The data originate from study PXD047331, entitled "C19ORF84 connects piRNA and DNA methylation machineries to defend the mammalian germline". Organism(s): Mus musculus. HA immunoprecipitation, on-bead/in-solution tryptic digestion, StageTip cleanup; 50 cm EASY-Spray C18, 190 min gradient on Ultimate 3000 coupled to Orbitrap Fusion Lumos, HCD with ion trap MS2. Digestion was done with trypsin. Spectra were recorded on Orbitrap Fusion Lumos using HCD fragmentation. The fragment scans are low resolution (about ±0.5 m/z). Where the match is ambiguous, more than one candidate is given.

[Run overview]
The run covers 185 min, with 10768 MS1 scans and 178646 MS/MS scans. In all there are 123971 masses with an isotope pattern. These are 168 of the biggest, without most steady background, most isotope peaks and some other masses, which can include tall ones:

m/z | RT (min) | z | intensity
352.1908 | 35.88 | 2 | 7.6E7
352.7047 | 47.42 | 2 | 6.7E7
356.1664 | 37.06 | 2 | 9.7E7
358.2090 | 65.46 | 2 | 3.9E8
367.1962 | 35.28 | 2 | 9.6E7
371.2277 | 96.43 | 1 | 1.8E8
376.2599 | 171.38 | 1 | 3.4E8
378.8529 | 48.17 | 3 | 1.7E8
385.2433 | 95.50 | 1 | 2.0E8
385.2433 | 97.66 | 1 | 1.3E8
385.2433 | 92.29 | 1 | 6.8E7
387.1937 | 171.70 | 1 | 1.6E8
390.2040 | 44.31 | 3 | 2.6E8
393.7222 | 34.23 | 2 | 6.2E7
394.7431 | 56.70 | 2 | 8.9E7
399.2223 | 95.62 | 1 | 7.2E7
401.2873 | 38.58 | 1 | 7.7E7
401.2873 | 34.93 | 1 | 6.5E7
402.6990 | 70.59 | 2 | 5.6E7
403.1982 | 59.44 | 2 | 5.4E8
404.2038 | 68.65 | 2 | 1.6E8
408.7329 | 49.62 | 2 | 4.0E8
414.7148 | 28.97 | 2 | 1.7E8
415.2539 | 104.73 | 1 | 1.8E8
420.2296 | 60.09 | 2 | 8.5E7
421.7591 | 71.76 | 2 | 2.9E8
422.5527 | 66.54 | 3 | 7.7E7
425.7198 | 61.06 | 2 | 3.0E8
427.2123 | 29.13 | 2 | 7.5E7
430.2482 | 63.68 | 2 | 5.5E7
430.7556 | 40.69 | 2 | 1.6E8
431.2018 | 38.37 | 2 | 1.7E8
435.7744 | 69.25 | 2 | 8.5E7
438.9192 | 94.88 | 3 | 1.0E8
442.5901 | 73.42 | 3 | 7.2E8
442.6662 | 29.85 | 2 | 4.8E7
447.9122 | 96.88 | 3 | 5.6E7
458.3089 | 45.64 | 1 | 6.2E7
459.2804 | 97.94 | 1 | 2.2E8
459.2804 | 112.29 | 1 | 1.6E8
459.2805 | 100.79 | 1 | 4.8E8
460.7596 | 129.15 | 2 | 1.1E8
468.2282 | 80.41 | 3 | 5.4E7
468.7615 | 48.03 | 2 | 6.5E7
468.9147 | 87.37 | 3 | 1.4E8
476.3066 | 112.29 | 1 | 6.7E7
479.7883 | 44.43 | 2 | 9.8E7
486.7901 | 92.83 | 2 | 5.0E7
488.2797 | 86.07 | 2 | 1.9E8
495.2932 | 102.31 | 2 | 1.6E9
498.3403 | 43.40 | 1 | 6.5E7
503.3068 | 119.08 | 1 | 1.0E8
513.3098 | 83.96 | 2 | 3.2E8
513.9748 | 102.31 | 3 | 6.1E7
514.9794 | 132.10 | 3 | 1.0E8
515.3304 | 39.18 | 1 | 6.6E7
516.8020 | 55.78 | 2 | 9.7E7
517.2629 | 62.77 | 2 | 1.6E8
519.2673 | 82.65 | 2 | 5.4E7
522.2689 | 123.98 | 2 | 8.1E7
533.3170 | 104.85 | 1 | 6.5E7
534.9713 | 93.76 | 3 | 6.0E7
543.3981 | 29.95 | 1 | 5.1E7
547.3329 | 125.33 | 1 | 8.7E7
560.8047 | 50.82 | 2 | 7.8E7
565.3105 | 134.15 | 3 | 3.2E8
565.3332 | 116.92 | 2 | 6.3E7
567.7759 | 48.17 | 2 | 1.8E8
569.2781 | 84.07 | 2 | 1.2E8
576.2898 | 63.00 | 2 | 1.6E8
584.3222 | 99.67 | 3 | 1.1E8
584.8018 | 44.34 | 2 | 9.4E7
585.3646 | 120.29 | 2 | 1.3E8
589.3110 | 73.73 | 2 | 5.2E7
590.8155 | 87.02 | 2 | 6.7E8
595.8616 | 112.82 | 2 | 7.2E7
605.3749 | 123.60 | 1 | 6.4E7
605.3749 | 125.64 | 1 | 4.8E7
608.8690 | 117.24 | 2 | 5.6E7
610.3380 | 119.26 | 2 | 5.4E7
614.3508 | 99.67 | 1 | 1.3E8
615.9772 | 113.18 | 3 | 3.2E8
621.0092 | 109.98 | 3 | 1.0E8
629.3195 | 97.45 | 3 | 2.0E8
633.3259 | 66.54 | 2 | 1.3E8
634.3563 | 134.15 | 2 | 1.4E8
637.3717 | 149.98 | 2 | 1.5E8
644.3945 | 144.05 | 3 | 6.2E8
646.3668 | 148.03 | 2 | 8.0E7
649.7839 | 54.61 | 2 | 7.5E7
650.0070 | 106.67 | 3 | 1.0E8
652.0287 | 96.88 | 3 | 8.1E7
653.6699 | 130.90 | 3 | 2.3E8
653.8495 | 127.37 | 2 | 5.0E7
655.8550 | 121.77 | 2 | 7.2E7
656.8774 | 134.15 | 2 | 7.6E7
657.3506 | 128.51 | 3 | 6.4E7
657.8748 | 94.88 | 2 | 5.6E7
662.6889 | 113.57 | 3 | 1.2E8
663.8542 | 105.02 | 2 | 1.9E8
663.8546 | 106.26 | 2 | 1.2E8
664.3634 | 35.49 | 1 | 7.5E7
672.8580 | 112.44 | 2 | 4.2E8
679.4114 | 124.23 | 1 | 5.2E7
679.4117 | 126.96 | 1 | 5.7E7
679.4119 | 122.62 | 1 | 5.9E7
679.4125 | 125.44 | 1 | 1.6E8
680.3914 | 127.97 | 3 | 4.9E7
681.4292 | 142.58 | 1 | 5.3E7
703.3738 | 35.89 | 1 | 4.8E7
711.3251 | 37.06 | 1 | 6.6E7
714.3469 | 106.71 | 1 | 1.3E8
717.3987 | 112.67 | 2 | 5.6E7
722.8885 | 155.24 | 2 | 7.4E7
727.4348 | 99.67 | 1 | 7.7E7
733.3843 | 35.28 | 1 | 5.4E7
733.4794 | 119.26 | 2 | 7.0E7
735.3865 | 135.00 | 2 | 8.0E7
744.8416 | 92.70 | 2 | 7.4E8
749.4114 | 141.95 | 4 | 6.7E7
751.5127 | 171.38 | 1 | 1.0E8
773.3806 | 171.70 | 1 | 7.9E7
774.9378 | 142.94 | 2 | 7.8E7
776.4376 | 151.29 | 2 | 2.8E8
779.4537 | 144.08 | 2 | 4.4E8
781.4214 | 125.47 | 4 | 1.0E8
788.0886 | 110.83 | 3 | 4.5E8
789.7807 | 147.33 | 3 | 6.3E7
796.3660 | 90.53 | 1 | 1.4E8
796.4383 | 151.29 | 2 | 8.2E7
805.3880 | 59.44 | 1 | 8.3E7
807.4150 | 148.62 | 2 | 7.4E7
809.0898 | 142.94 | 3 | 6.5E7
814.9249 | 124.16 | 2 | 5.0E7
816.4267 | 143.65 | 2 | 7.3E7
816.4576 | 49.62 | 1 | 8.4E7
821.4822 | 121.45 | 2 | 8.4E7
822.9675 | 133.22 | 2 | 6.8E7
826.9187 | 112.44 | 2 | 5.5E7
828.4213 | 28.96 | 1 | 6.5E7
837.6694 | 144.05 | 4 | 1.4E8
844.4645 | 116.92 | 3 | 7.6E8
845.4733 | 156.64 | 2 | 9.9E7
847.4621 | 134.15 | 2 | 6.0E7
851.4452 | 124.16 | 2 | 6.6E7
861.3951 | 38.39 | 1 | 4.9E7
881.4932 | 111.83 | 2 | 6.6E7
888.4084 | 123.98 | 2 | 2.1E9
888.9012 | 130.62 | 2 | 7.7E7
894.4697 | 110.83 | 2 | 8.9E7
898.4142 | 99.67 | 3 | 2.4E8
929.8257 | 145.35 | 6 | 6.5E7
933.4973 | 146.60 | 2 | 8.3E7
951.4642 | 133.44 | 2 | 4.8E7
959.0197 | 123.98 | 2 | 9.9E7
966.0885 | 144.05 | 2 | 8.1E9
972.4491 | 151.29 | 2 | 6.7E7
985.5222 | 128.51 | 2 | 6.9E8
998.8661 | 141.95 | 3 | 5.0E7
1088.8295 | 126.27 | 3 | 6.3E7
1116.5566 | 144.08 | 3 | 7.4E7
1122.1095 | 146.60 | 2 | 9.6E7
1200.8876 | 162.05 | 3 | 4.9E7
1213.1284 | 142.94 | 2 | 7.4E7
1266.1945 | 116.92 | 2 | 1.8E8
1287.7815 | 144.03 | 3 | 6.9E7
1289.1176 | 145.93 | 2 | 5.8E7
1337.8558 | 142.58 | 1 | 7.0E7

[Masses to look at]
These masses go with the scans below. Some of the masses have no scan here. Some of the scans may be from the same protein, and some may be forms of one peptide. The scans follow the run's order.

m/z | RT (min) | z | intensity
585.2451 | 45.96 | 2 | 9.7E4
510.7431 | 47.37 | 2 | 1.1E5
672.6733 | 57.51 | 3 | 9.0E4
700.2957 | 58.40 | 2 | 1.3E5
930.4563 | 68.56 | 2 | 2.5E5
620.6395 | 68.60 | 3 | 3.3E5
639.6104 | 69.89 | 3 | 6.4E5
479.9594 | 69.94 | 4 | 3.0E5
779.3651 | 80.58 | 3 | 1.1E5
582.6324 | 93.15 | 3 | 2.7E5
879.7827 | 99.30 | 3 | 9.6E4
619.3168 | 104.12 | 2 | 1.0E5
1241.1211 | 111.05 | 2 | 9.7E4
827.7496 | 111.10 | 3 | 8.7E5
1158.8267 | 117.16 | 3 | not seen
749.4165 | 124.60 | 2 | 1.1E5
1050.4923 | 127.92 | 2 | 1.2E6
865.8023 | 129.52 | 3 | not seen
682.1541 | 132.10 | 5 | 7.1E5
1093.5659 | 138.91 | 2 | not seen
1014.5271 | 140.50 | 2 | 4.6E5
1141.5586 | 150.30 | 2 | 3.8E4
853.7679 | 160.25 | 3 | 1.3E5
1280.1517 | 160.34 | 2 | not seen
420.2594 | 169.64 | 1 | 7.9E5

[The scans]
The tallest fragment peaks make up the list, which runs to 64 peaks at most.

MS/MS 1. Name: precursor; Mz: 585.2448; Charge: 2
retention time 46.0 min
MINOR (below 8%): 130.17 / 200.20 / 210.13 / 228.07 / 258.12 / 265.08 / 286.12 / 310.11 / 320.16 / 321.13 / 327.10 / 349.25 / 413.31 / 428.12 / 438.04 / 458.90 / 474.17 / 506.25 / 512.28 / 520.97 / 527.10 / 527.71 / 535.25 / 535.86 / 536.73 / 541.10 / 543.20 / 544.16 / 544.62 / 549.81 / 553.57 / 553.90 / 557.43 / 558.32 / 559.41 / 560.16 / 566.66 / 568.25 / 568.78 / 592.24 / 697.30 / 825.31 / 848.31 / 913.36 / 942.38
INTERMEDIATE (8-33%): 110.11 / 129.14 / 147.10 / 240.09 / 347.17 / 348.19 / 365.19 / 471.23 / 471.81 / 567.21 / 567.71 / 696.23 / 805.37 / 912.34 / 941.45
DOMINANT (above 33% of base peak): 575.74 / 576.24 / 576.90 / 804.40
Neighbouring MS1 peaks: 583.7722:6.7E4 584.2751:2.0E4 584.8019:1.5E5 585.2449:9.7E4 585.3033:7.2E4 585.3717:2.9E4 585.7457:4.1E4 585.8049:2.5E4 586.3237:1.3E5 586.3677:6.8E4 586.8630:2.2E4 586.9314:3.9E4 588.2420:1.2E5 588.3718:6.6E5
Leading candidate: EQSEC(cam)M(ox)LEK
Match probability: 99%
Annotation: 576.24 (p-H2O^2), 912.34 (y7), 696.23 (y5), 147.10 (y1), 240.09 (b2-H2O), 129.14 (y1-H2O), 913.36 (y7+i), 825.31 (y6), 697.30 (y5+i), 327.10 (b3-H2O), 474.17 (b4)

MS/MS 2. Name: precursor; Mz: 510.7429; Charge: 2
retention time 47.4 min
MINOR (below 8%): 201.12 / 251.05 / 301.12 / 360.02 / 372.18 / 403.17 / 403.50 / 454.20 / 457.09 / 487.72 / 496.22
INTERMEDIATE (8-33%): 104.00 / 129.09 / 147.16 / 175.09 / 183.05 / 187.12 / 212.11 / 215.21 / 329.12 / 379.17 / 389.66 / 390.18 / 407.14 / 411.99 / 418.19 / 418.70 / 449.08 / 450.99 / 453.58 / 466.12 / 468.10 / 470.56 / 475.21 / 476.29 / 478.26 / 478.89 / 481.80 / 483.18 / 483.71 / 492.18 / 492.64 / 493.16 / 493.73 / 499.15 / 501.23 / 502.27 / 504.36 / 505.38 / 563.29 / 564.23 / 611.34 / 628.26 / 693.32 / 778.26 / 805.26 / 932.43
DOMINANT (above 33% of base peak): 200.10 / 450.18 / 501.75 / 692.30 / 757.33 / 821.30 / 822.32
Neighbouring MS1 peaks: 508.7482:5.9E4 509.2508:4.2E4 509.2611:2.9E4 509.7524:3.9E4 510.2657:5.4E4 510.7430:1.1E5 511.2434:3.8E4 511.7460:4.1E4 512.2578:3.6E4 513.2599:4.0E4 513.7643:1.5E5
Leading candidate: AQEELAGM(ox)R
Match probability: 99%
Annotation: 821.30 (y7), 450.18 (y4), 200.10 (b2), 692.30 (y6), 501.75 (p-H2O^2), 822.32 (y7+i), 183.05 (b2-NH3), 563.29 (y5), 379.17 (y3), 329.12 (b3), 475.21 (y8^2), 450.99 (y4+i), 693.32 (y6+i), 932.43 (y8-NH3), 175.09 (y1), 564.23 (y5+i), 301.12 (a3)

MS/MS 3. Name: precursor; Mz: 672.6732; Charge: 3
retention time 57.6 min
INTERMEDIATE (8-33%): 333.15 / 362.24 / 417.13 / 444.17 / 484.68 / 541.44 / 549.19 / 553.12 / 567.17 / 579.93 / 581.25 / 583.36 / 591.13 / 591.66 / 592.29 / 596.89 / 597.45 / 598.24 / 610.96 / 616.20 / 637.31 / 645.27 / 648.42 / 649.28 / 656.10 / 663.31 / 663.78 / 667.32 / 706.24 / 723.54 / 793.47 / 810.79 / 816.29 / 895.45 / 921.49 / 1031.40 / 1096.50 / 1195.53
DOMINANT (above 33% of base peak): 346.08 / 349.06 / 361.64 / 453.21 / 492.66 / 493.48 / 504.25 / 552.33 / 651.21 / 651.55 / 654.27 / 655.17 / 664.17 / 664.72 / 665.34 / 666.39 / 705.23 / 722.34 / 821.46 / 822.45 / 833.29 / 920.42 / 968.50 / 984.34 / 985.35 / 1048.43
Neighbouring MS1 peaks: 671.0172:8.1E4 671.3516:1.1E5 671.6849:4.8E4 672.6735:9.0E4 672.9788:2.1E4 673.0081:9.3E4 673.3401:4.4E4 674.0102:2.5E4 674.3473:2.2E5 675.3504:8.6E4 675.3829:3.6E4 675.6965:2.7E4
Leading candidate: RAPQVIGVM(ox)QSQNSSAGNR
Match probability: 99%
Annotation: 665.34 (b6), 705.23 (y7), 821.46 (b8), 722.34 (b7), 552.33 (b5), 920.42 (y9), 1048.43 (y10), 833.29 (y8), 361.64 (b7^2), 968.50 (b9), 346.08 (y3), 453.21 (b4), 666.39 (b6+i), 504.25 (y5), 484.68 (b9^2), 592.29 (b11^2), 417.13 (y4 or y8^2), 591.13 (y6), 706.24 (y7+i), 816.29 (y8-NH3), 793.47 (a8), 583.36 (b11-H2O^2), 1195.53 (y11), 333.15 (b6^2), 1096.50 (b10), 549.19 (b10^2), 723.54 (b7+i)

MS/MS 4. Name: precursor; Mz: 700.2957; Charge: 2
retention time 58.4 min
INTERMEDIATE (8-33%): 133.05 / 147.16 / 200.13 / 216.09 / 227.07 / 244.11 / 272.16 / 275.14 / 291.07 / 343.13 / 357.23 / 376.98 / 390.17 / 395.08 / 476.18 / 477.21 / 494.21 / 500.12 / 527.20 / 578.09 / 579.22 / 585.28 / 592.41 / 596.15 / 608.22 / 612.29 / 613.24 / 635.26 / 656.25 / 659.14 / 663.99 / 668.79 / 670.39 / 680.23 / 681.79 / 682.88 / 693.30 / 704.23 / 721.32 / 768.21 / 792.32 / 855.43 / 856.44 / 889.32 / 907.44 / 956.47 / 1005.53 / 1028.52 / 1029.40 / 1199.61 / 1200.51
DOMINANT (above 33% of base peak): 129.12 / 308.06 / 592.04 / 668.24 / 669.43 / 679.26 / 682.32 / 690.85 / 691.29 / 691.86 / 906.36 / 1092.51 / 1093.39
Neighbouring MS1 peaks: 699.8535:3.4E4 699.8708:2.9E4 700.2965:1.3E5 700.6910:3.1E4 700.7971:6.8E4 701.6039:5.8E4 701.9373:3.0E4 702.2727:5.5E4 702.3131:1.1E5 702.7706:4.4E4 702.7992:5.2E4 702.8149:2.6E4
Leading candidate: C(cam)M(ox)SVNLSDSDKQ
Match probability: 99%
Annotation: 1092.51 (y10), 691.29 (p-H2O^2), 906.36 (y8), 129.12 (y1-H2O), 679.26 (y6), 308.06 (b2), 1093.39 (y10+i), 592.04 (y5), 907.44 (y8+i), 147.16 (y1), 792.32 (y7), 1005.53 (y9), 680.23 (y6+i), 476.18 (b4-H2O), 477.21 (y4), 275.14 (y2), 395.08 (b3), 721.32 (b6), 704.23 (b6-NH3), 494.21 (b4), 608.22 (b5), 390.17 (y3), 693.30 (a6), 376.98 (b3-H2O), 133.05 (a1), 889.32 (y8-NH3)

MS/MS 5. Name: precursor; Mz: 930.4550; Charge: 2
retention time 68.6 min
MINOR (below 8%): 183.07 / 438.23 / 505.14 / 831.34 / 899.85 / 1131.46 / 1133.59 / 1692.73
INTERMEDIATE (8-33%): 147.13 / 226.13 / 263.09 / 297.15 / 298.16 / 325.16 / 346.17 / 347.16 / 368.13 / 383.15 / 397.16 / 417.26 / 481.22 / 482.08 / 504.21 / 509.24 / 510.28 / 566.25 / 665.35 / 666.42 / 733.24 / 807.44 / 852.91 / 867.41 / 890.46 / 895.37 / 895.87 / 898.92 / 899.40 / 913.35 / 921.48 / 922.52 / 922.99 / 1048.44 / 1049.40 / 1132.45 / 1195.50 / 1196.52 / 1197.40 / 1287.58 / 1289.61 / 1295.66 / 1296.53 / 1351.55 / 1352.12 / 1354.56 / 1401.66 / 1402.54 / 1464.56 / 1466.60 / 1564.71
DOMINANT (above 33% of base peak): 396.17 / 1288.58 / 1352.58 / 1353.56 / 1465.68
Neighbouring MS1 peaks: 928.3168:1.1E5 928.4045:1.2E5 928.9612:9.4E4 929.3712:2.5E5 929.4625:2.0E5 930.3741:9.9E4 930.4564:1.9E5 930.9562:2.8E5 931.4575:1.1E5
Relative to scan 3, this peptide measures about 156.10 Da lighter. Recurring here: scan 3's y3, y5, y10 and y11. Shifted by that mass: scan 3's b4 to 297.15 (b3 here), b5 to 396.17 (b4 here), b6 to 509.24 (b5 here), b7 to 566.25 (b6 here), b8 to 665.35 (b7 here).
Leading candidate: APQVIGVM(ox)QSQNSSAGNR
Match probability: 99%
Annotation: 396.17 (b4), 509.24 (b5), 1351.55 (y13), 297.15 (b3), 1048.44 (y10), 481.22 (a5), 921.48 (p-H2O^2), 566.25 (b6), 895.37 (y17^2), 1195.50 (y11), 346.17 (y3), 1049.40 (y10+i), 665.35 (b7), 1464.56 (y14), 510.28 (b5+i), 368.13 (a4), 417.26 (y4), 504.21 (y5)

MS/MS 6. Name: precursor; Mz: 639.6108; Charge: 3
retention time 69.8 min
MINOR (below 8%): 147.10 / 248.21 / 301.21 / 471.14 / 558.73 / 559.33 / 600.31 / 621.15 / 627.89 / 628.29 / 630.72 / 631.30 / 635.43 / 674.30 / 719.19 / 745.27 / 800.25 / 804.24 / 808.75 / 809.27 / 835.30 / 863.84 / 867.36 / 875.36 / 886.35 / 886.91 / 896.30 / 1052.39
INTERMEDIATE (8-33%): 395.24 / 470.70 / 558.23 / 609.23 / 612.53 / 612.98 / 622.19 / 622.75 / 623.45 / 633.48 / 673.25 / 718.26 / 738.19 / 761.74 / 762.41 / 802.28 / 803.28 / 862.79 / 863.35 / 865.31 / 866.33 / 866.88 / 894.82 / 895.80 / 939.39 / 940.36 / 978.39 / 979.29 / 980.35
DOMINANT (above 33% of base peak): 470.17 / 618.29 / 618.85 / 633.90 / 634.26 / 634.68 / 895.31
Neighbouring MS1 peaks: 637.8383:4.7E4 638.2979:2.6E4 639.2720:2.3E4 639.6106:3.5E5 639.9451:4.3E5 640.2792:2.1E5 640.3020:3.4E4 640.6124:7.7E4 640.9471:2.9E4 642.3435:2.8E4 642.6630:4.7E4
Leading candidate: KGDQC(cam)EFLHEYDM(ox)TK
Match probability: 99%
Annotation: 633.90 (p-H2O^3), 895.31 (y14^2), 470.17 (y7^2), 978.39 (b8), 802.28 (y6), 865.31 (b7), 939.39 (y7), 761.74 (b12^2), 803.28 (y6+i), 622.75 (b10^2), 673.25 (y5), 979.29 (b8+i), 558.23 (b9^2), 940.36 (y7+i), 395.24 (y3), 718.26 (b6), 301.21 (b3), 147.10 (y1), 1052.39 (y8), 674.30 (y5+i), 248.21 (y2), 745.27 (y11^2), 835.30 (b13^2), 719.19 (b6+i), 809.27 (y12^2), 600.31 (y9^2)

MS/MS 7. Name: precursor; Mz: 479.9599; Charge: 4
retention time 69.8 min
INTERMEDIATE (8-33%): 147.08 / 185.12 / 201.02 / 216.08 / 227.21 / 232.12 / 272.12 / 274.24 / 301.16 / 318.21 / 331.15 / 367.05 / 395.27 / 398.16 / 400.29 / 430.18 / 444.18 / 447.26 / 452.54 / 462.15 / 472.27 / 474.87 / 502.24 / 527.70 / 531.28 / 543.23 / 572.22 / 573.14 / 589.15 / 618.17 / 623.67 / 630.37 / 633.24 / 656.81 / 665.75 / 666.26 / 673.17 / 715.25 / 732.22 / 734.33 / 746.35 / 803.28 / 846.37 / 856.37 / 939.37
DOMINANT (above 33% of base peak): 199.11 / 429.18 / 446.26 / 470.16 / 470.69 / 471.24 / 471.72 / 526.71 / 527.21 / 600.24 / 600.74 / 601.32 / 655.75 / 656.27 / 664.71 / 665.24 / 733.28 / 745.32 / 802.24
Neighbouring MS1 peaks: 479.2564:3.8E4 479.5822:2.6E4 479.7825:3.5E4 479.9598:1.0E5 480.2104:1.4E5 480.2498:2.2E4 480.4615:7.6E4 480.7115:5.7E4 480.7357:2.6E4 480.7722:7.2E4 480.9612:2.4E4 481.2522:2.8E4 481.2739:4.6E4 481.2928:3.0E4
The same neutral mass as scan 6, at another charge and at about the same time. Recurring here: that scan's b3, y1, y3, y5, y6, y7 and y9^2.
Leading candidate: KGDQC(cam)EFLHEYDM(ox)TK
Match probability: 99%
Annotation: 600.24 (y9^2), 470.69 (y7^2), 429.18 (b4), 664.71 (y10^2), 526.71 (y8^2), 802.24 (y6), 589.15 (b5), 301.16 (b3), 939.37 (y7), 147.08 (y1), 673.17 (y5), 803.28 (y6+i), 395.27 (y3)

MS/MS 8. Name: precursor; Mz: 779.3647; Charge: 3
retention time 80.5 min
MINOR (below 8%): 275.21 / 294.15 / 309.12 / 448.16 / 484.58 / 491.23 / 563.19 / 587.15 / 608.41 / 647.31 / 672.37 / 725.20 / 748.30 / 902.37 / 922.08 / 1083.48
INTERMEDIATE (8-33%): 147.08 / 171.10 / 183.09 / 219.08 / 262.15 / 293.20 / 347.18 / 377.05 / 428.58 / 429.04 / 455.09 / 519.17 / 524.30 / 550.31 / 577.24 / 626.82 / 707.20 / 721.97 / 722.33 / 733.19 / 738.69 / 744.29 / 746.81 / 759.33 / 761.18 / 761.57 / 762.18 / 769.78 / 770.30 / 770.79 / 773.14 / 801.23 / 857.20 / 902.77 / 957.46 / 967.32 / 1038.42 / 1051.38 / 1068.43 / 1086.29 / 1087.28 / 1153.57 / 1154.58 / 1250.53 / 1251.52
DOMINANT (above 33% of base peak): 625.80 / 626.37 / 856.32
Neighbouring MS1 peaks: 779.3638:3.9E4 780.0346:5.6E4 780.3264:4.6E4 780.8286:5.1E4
Leading candidate: NM(ox)AGEPGAGPSTPPVTPPSQDGQK
Match probability: 90%
Annotation: 625.80 (y12^2), 856.32 (y8), 1250.53 (y12), 957.46 (y9), 1153.57 (y11), 1086.29 (b12 or b23-H2O^2), 519.17 (b5), 801.23 (b9), 744.29 (b8), 262.15 (b2), 759.33 (y7), 147.08 (y1), 1068.43 (b12-H2O), 967.32 (b11-H2O), 1154.58 (y11+i), 857.20 (y8+i), 1038.42 (y22^2 or y10-H2O), 1251.52 (y12+i), 577.24 (y11^2), 275.21 (y2), 491.23 (a5)

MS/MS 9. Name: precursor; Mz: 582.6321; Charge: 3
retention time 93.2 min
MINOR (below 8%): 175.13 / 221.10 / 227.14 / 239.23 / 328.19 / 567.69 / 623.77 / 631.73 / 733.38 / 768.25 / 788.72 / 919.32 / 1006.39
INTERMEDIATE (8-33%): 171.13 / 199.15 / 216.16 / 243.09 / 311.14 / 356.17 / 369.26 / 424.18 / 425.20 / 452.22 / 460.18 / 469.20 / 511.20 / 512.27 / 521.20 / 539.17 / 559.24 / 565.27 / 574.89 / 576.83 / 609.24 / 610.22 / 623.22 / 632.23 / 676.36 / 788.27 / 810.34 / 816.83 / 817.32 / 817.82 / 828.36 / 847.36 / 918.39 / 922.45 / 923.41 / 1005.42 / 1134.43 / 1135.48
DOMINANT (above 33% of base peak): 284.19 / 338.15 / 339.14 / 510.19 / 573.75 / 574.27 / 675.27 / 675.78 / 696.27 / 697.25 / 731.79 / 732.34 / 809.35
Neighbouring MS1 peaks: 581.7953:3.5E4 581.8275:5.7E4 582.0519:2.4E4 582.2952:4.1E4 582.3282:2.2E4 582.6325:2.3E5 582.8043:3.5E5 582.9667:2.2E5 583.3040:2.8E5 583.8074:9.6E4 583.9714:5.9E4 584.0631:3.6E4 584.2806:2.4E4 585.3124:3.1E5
Leading candidate: LGLLSQESADGYSHLR
Match probability: 99%
Annotation: 675.78 (y12^2), 732.34 (y6), 338.15 (y5^2), 731.79 (y13^2), 284.19 (b3), 817.32 (y15^2), 576.83 (p-H2O^3), 424.18 (y7^2), 1005.42 (y9), 918.39 (y8), 369.26 (a4), 1134.43 (y10), 171.13 (b2), 788.27 (y14^2), 847.36 (y7), 828.36 (b8), 460.18 (y8^2), 632.23 (y11^2), 1135.48 (y10+i), 1006.39 (y9+i), 919.32 (y8+i), 567.69 (y10^2), 175.13 (y1), 733.38 (y6+i)

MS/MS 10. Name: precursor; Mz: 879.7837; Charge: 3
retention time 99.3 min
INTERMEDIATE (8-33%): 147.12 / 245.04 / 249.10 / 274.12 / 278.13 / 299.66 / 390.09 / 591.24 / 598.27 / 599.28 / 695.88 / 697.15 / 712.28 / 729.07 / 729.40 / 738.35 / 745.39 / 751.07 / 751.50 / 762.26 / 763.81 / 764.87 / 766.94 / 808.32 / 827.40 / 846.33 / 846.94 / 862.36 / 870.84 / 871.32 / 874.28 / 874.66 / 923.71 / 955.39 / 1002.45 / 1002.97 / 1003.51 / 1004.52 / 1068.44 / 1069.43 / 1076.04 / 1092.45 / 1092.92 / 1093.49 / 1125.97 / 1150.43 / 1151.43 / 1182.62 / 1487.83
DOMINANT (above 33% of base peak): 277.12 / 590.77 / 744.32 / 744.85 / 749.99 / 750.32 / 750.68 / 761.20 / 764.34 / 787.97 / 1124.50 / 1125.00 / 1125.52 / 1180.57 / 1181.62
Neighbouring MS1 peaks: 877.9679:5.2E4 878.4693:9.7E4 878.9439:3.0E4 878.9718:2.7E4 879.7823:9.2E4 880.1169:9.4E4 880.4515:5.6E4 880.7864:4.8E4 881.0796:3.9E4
Leading candidate: FELPM(ox)GTTEQPPLPQQTQPPTKR
Match probability: 99%
Annotation: 750.32 (y20^3), 1125.00 (y20^2), 744.32 (y13^2), 277.12 (b2), 787.97 (y21^3), 1180.57 (y10), 590.77 (y10^2), 1181.62 (y10+i), 1002.97 (y18^2), 598.27 (y5), 249.10 (a2), 1150.43 (b10), 390.09 (b3), 923.71 (y16^2), 299.66 (y5^2), 729.40 (b13^2), 1487.83 (y13), 695.88 (y12^2), 1076.04 (y19^2), 827.40 (y7), 808.32 (y14^2), 955.39 (y8), 1151.43 (b10+i)

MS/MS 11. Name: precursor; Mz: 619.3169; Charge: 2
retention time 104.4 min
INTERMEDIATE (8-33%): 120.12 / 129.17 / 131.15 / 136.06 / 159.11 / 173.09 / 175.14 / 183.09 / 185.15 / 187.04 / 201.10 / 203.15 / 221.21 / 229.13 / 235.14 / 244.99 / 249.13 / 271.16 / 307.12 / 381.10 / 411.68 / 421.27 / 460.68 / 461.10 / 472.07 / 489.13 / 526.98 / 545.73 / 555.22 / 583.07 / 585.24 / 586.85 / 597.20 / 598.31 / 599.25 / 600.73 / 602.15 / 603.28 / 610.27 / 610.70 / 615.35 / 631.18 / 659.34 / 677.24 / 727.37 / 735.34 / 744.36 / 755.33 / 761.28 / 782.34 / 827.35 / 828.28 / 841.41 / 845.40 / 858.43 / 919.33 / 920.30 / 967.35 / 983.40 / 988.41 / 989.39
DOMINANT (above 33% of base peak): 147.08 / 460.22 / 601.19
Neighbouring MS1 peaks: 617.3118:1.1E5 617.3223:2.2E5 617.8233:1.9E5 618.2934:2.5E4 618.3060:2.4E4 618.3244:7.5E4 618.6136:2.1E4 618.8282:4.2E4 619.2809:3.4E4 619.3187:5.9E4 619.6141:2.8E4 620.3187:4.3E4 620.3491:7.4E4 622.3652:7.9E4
Leading candidate: none found

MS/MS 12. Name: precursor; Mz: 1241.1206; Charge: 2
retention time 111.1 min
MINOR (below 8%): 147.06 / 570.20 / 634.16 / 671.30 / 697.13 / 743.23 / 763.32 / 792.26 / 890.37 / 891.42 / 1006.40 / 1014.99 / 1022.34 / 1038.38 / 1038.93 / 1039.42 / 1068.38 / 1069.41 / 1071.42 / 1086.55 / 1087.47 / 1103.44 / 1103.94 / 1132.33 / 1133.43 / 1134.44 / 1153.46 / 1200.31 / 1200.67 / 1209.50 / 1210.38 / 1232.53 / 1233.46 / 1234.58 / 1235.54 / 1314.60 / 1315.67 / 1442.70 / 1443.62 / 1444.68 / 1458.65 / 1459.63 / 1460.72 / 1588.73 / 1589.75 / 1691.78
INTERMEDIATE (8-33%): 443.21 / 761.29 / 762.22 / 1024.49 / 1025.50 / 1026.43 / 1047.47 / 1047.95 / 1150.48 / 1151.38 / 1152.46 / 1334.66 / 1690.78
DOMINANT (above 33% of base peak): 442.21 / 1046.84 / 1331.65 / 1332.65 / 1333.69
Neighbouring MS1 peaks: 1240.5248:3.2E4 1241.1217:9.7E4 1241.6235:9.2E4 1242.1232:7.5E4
Relative to scan 10, the neutral mass is about 156.10 Da lighter. Recurring here: that scan's b10. Moved by the same mass, divided by the ion's charge: that scan's y5 to 442.21 (y4 here), y7 to 671.30 (y6 here), y10 to 1024.49 (y9 here), y13 to 1331.65 (y12 here), y20^2 to 1046.84 (y19^2 here).
Leading candidate: FELPM(ox)GTTEQPPLPQQTQPPTK
Match probability: 99%
Annotation: 1331.65 (y12), 442.21 (y4), 1046.84 (y19^2), 1024.49 (y9), 1150.48 (b10), 443.21 (y4+i), 1459.63 (y13), 1234.58 (y11), 147.06 (y1), 1133.43 (b10-NH3), 1460.72 (y13+i), 1442.70 (y13-NH3), 1132.33 (b10-H2O), 634.16 (b5), 1589.75 (y14+i), 1022.34 (b9), 1134.44 (b10-NH3+i), 1588.73 (y14), 570.20 (y5), 671.30 (y6), 792.26 (b7), 1314.60 (y12-NH3), 1006.40 (y9-H2O), 1315.67 (y12-NH3+i)

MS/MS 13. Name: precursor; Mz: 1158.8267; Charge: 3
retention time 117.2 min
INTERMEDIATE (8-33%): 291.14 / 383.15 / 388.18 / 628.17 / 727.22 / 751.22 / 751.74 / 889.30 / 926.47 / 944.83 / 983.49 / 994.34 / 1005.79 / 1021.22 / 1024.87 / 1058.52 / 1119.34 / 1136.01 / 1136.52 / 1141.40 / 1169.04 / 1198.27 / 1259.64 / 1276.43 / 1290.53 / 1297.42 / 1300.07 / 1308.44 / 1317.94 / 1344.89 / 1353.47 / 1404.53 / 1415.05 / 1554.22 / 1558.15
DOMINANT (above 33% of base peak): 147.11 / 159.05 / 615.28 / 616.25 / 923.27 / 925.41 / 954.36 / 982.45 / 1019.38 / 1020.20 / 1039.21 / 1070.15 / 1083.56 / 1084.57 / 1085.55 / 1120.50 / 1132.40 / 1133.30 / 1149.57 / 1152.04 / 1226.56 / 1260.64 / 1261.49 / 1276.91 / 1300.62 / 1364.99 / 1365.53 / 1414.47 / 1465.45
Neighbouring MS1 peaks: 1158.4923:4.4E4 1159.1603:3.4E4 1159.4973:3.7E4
Leading candidate: DGHPGPDDDLLGTGTAEEEGTTNDGVTAEEGTSAAS at M+1
Match probability: 90%
Annotation: 1132.40 (b11), 1133.30 (b11+i), 1083.56 (b22^2), 982.45 (b20^2), 1019.38 (b10), 1020.20 (b10+i), 954.36 (b19^2), 1226.56 (b25^2), 923.27 (y10), 1276.43 (b26^2), 1290.53 (b13), 1308.44 (y14), 751.22 (y8), 944.83 (b19-H2O^2), 1198.27 (b24^2), 1317.94 (b27-H2O^2 or b27-NH3^2), 1353.47 (b28-H2O^2 or b28-NH3^2), 889.30 (b18^2)

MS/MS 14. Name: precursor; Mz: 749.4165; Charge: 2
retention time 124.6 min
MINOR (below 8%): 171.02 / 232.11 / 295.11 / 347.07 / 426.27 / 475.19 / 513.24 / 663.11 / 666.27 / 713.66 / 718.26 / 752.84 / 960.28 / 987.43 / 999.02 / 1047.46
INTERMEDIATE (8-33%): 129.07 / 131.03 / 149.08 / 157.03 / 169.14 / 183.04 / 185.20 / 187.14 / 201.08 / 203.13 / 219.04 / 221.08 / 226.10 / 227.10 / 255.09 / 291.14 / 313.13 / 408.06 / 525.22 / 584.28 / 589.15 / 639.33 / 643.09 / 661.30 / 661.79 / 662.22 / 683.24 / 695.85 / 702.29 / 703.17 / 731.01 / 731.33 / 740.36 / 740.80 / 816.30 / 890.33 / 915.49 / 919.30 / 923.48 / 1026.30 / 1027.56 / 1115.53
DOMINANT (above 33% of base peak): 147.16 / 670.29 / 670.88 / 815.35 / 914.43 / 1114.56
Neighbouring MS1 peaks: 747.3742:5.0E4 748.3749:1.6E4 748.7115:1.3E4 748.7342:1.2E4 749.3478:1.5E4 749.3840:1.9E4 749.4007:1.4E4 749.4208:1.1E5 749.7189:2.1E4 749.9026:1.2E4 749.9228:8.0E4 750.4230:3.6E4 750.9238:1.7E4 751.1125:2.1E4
Leading candidate: ASPQSLVILDELGR
Match probability: 99%
Annotation: 670.29 (y12^2), 914.43 (y8), 815.35 (y7), 1114.56 (y10), 915.49 (y8+i), 702.29 (y6), 1027.56 (y9), 1115.53 (y10+i), 131.03 (a2), 816.30 (y7+i), 584.28 (b6), 703.17 (y6+i), 589.15 (y5), 408.06 (y7^2), 683.24 (b7), 740.36 (p-H2O^2), 157.03 (y1-H2O), 232.11 (y2), 666.27 (b7-NH3)

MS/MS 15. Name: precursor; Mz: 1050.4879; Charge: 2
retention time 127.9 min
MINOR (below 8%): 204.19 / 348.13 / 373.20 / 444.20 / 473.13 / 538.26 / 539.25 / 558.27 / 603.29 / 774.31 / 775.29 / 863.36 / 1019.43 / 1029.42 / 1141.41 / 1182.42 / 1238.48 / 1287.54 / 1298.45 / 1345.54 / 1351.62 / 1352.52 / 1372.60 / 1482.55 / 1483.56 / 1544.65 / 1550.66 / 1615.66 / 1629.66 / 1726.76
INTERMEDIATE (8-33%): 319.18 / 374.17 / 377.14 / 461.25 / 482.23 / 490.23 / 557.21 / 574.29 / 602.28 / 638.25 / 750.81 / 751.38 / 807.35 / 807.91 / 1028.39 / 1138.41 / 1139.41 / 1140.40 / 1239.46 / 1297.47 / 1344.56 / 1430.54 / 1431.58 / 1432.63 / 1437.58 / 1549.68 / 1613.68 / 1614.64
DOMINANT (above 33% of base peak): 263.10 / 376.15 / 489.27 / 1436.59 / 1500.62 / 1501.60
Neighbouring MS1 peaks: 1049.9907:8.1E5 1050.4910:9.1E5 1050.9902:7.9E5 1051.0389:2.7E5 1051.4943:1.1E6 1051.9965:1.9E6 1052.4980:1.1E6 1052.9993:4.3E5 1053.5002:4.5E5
Leading candidate: unassigned

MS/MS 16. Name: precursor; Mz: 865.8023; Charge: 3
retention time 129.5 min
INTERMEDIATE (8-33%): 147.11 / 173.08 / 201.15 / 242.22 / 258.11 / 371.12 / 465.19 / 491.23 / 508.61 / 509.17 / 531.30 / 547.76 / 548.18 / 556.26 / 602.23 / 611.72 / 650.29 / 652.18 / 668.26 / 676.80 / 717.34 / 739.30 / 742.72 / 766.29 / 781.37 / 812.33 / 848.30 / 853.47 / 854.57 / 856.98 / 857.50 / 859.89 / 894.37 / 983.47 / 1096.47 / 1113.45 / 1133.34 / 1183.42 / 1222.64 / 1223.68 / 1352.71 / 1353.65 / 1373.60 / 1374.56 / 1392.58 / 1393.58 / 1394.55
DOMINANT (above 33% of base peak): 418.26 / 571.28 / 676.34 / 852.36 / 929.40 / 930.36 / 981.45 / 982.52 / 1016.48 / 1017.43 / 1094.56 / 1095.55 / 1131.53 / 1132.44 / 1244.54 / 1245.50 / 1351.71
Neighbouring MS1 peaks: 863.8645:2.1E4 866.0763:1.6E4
Leading candidate: SLTIRPALELQELDSPDDAIGTIK
Match probability: 99%
Annotation: 981.45 (b9), 1131.53 (y11), 929.40 (y9), 1094.56 (b10), 1016.48 (y10), 1132.44 (y11+i), 982.52 (b9+i), 930.36 (y9+i), 676.34 (b12^2), 852.36 (b8), 418.26 (y4), 1017.43 (y10+i), 1351.71 (b12), 1095.55 (b10+i), 571.28 (b5), 1244.54 (y12), 1222.64 (b11), 1352.71 (b12+i), 201.15 (b2), 1373.60 (y13), 611.72 (b11^2), 147.11 (y1), 853.47 (b8+i), 602.23 (y6), 1374.56 (y13+i), 859.89 (p-H2O^3), 717.34 (y7), 1223.68 (b11+i), 173.08 (a2), 739.30 (b7), 531.30 (y5), 781.37 (b14-H2O^2), 1113.45 (y11-H2O), 491.23 (b9^2), 650.29 (b6-H2O), 547.76 (b10^2), 465.19 (y9^2), 668.26 (b6)

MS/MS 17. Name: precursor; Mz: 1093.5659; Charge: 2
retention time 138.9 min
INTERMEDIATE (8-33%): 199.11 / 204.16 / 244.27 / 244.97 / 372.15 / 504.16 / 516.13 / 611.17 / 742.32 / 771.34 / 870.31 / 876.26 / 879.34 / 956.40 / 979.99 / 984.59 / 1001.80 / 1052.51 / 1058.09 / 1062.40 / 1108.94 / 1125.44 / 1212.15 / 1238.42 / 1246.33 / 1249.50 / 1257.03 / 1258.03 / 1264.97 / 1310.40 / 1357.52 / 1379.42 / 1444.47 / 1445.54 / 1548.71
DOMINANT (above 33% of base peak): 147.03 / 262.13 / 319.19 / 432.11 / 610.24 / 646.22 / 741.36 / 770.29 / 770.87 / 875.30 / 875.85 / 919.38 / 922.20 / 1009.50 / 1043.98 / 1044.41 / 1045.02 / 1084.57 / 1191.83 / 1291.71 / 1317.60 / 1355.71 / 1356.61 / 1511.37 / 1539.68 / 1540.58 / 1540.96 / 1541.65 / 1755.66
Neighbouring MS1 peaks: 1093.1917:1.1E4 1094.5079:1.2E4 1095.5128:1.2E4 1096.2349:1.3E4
Leading candidate: NFSSPLPSPAGM(ox)LEPLVLDGK at M+1
Match probability: 95%
Annotation: 1539.68 (y15), 1541.65 (b15), 741.36 (y7), 770.87 (y15^2), 875.85 (y17^2), 1540.58 (y15+i), 1355.71 (y13), 262.13 (b2), 432.11 (y4), 319.19 (y3), 919.38 (y18^2), 646.22 (b6), 147.03 (y1), 742.32 (y7+i), 516.13 (b5-NH3), 1445.54 (b14+i), 244.97 (b2-NH3), 244.27 (b2-H2O), 870.31 (y8), 1444.47 (b14), 204.16 (y2)

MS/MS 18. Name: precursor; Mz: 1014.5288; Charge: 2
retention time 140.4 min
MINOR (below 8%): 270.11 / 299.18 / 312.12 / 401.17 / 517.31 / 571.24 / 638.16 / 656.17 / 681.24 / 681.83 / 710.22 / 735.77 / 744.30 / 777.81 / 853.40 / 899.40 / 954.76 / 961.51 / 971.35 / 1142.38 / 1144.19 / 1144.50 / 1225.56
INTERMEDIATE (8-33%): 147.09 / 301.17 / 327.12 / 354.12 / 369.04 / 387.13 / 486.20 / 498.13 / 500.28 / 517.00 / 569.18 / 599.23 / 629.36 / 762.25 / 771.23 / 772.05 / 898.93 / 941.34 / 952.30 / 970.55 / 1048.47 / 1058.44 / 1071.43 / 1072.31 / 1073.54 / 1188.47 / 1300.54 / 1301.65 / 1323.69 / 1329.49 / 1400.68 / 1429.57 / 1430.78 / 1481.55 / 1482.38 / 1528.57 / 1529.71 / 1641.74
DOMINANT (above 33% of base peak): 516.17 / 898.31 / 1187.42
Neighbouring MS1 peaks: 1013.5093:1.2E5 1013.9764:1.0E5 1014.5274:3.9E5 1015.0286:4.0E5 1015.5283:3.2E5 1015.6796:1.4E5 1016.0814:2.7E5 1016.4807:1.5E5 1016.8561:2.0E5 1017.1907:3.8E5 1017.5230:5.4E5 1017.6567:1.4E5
Leading candidate: VTSVIVELEC(cam)PGLDPPFR
Match probability: 99%
Annotation: 516.17 (y4), 1187.42 (y10), 898.31 (y8), 1058.44 (y9), 1429.57 (y12), 1300.54 (y11), 1528.57 (y13), 1529.71 (y13+i), 369.04 (b4-H2O), 498.13 (y4-H2O), 1301.65 (y11+i), 970.55 (b9), 1641.74 (y14), 1188.47 (y10+i), 387.13 (b4), 500.28 (b5), 599.23 (b6), 517.00 (y4+i), 710.22 (b7-H2O), 270.11 (b3-H2O), 744.30 (y6), 571.24 (a6), 401.17 (y3-H2O)

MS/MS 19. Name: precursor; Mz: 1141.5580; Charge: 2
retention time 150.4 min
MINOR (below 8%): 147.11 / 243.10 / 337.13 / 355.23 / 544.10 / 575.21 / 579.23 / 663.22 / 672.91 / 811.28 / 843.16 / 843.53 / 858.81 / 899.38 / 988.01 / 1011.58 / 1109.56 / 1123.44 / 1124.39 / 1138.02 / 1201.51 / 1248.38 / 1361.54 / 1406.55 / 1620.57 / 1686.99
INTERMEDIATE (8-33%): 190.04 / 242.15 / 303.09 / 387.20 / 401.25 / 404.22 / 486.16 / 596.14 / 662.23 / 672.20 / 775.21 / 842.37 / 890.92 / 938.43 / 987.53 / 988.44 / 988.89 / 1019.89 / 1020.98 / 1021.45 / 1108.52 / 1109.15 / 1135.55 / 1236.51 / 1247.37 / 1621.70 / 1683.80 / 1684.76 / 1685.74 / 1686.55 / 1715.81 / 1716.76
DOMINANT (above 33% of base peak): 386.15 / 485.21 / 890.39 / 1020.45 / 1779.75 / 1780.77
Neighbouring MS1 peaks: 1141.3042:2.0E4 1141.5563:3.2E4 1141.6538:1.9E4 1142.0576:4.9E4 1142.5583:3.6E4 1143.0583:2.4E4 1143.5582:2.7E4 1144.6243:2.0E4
Leading candidate: (ac)-M(ox)LTVPEM(ox)GLQGLYISSSPER
Match probability: 99%
Annotation: 1779.75 (y16), 1780.77 (y16+i), 386.15 (b3-H2O), 485.21 (b4-H2O), 890.39 (y16^2), 190.04 (b1), 662.23 (y6), 1108.52 (y10), 938.43 (y8), 404.22 (b3), 842.37 (y15^2), 1236.51 (y11), 401.25 (y3), 303.09 (b2), 486.16 (b4-H2O+i), 387.20 (b3-H2O+i), 775.21 (y7), 575.21 (y5), 1406.55 (y13), 663.22 (y6+i)

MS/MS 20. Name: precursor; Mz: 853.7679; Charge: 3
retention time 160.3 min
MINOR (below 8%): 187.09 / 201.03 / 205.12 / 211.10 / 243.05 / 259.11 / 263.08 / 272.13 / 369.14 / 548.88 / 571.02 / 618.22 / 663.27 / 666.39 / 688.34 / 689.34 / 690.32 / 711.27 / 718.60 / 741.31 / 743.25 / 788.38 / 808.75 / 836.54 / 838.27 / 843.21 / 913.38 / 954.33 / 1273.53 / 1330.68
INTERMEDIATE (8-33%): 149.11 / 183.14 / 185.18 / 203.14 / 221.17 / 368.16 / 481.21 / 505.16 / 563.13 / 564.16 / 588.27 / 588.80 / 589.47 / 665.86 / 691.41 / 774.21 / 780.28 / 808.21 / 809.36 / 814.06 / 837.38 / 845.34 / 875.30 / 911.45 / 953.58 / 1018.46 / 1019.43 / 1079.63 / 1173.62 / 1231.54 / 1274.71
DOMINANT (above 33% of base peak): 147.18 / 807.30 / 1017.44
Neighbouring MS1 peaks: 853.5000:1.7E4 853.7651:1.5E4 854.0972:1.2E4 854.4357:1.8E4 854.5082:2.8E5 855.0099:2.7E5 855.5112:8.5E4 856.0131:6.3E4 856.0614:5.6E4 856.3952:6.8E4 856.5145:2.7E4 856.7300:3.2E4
Leading candidate: FDLEIAVEQQLGAQPLPFPGM(ox)DK
Match probability: 99%
Annotation: 147.18 (y1), 1017.44 (y9), 807.30 (y7), 563.13 (y5), 1018.46 (y9+i), 808.21 (y7+i), 505.16 (b4), 1173.62 (b10), 689.34 (b6), 788.38 (b7), 263.08 (b2), 1273.53 (y12), 205.12 (y3^2), 663.27 (b12-H2O^2), 618.22 (b5)

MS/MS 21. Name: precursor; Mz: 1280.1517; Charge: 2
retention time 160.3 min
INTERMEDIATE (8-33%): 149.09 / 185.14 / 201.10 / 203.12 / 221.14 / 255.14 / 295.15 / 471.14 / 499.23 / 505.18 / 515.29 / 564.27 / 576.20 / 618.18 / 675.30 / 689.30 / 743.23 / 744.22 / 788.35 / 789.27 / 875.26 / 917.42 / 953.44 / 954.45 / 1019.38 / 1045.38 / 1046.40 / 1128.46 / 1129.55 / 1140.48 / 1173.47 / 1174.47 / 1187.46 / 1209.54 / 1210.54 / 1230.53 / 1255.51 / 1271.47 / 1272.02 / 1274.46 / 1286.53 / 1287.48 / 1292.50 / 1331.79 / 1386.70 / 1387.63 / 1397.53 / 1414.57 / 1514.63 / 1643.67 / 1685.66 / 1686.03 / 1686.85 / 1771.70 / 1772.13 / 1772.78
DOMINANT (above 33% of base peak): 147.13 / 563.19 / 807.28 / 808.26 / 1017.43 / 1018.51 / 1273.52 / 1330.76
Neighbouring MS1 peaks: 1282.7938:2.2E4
The same neutral mass as scan 20, in a different charge state and at about the same time. Shared peaks include that scan's b6, b7, b10, y1, y5, y7, y9 and y12.
Leading candidate: FDLEIAVEQQLGAQPLPFPGM(ox)DK
Match probability: 90%
Annotation: 807.28 (y7), 563.19 (y5), 1017.43 (y9), 147.13 (y1), 808.26 (y7+i), 1273.52 (y12), 1018.51 (y9+i), 788.35 (b7), 1274.46 (y12+i), 689.30 (b6), 505.18 (b4), 1173.47 (b10), 1386.70 (y13), 1174.47 (b10+i), 1286.53 (b11), 1387.63 (y13+i), 1128.46 (y10-NH3), 564.27 (y5+i), 1287.48 (b11+i), 1255.51 (y12-H2O), 1771.70 (y16), 1045.38 (b9), 1514.63 (y14), 917.42 (b8), 618.18 (b5), 1414.57 (b13)

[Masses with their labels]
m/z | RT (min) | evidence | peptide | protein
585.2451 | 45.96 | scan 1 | EQSEC(cam)M(ox)LEK | Hspa12b
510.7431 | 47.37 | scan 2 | AQEELAGM(ox)R | Rai14
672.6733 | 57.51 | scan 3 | RAPQVIGVM(ox)QSQNSSAGNR | Cpsf4
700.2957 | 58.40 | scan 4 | C(cam)M(ox)SVNLSDSDKQ | Grem2
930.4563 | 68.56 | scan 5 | APQVIGVM(ox)QSQNSSAGNR | Cpsf4
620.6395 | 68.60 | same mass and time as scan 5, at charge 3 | APQVIGVM(ox)QSQNSSAGNR | Cpsf4
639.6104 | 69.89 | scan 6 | KGDQC(cam)EFLHEYDM(ox)TK | Cpsf4
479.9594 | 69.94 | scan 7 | KGDQC(cam)EFLHEYDM(ox)TK | Cpsf4
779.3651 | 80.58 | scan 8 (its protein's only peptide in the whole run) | NM(ox)AGEPGAGPSTPPVTPPSQDGQK | Gm52993 (rests on one peptide)
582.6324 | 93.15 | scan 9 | LGLLSQESADGYSHLR | Rai14
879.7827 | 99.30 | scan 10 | FELPM(ox)GTTEQPPLPQQTQPPTKR | Cpsf4
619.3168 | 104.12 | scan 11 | unlabelled | -
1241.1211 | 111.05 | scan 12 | FELPM(ox)GTTEQPPLPQQTQPPTK | Cpsf4
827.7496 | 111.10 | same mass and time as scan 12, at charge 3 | FELPM(ox)GTTEQPPLPQQTQPPTK | Cpsf4
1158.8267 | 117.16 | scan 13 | DGHPGPDDDLLGTGTAEEEGTTNDGVTAEEGTSAAS at M+1 | Ptdss2
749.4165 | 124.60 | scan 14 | ASPQSLVILDELGR | Msh3
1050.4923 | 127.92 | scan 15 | unlabelled | -
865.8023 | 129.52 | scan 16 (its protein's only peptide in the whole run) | SLTIRPALELQELDSPDDAIGTIK | Map4k2 (rests on one peptide)
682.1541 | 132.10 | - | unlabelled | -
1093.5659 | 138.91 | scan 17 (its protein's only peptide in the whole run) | NFSSPLPSPAGM(ox)LEPLVLDGK at M+1 | Map4k2 (rests on one peptide)
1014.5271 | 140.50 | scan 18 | VTSVIVELEC(cam)PGLDPPFR | Grem2
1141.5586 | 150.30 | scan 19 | (ac)-M(ox)LTVPEM(ox)GLQGLYISSSPER | Hspa12b
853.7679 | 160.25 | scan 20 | FDLEIAVEQQLGAQPLPFPGM(ox)DK | Cpsf4
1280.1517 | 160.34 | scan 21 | FDLEIAVEQQLGAQPLPFPGM(ox)DK | Cpsf4
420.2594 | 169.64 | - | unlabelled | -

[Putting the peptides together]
- Scans 1 and 19: 2 peptides of Heat shock 70 kDa protein 12B (Hspa12b, Q9CZJ2). These scans cover residues 1-20 and 190-198 of its 685 residues.
- Scans 2 and 9: 2 peptides of Ankycorbin (Rai14, Q9EP71). These scans cover residues 509-524 and 858-866 of its 979 residues.
- Scans 3, 5, 6, 7, 10, 12, 20 and 21: 6 peptides of Cleavage and polyadenylation specificity factor subunit 4 (Cpsf4, Q8BQZ5). These scans cover residues 13-35, 78-92 and 137-177 of its 211 residues.
- Scans 4 and 18: 2 peptides of Gremlin-2 (Grem2, O88273). These scans cover residues 128-145 and 157-168 of its 168 residues.
- Scans 16 and 17: 2 peptides of Mitogen-activated protein kinase kinase kinase kinase 2 (Map4k2, Q61161). These scans cover residues 380-403 and 640-660 of its 821 residues.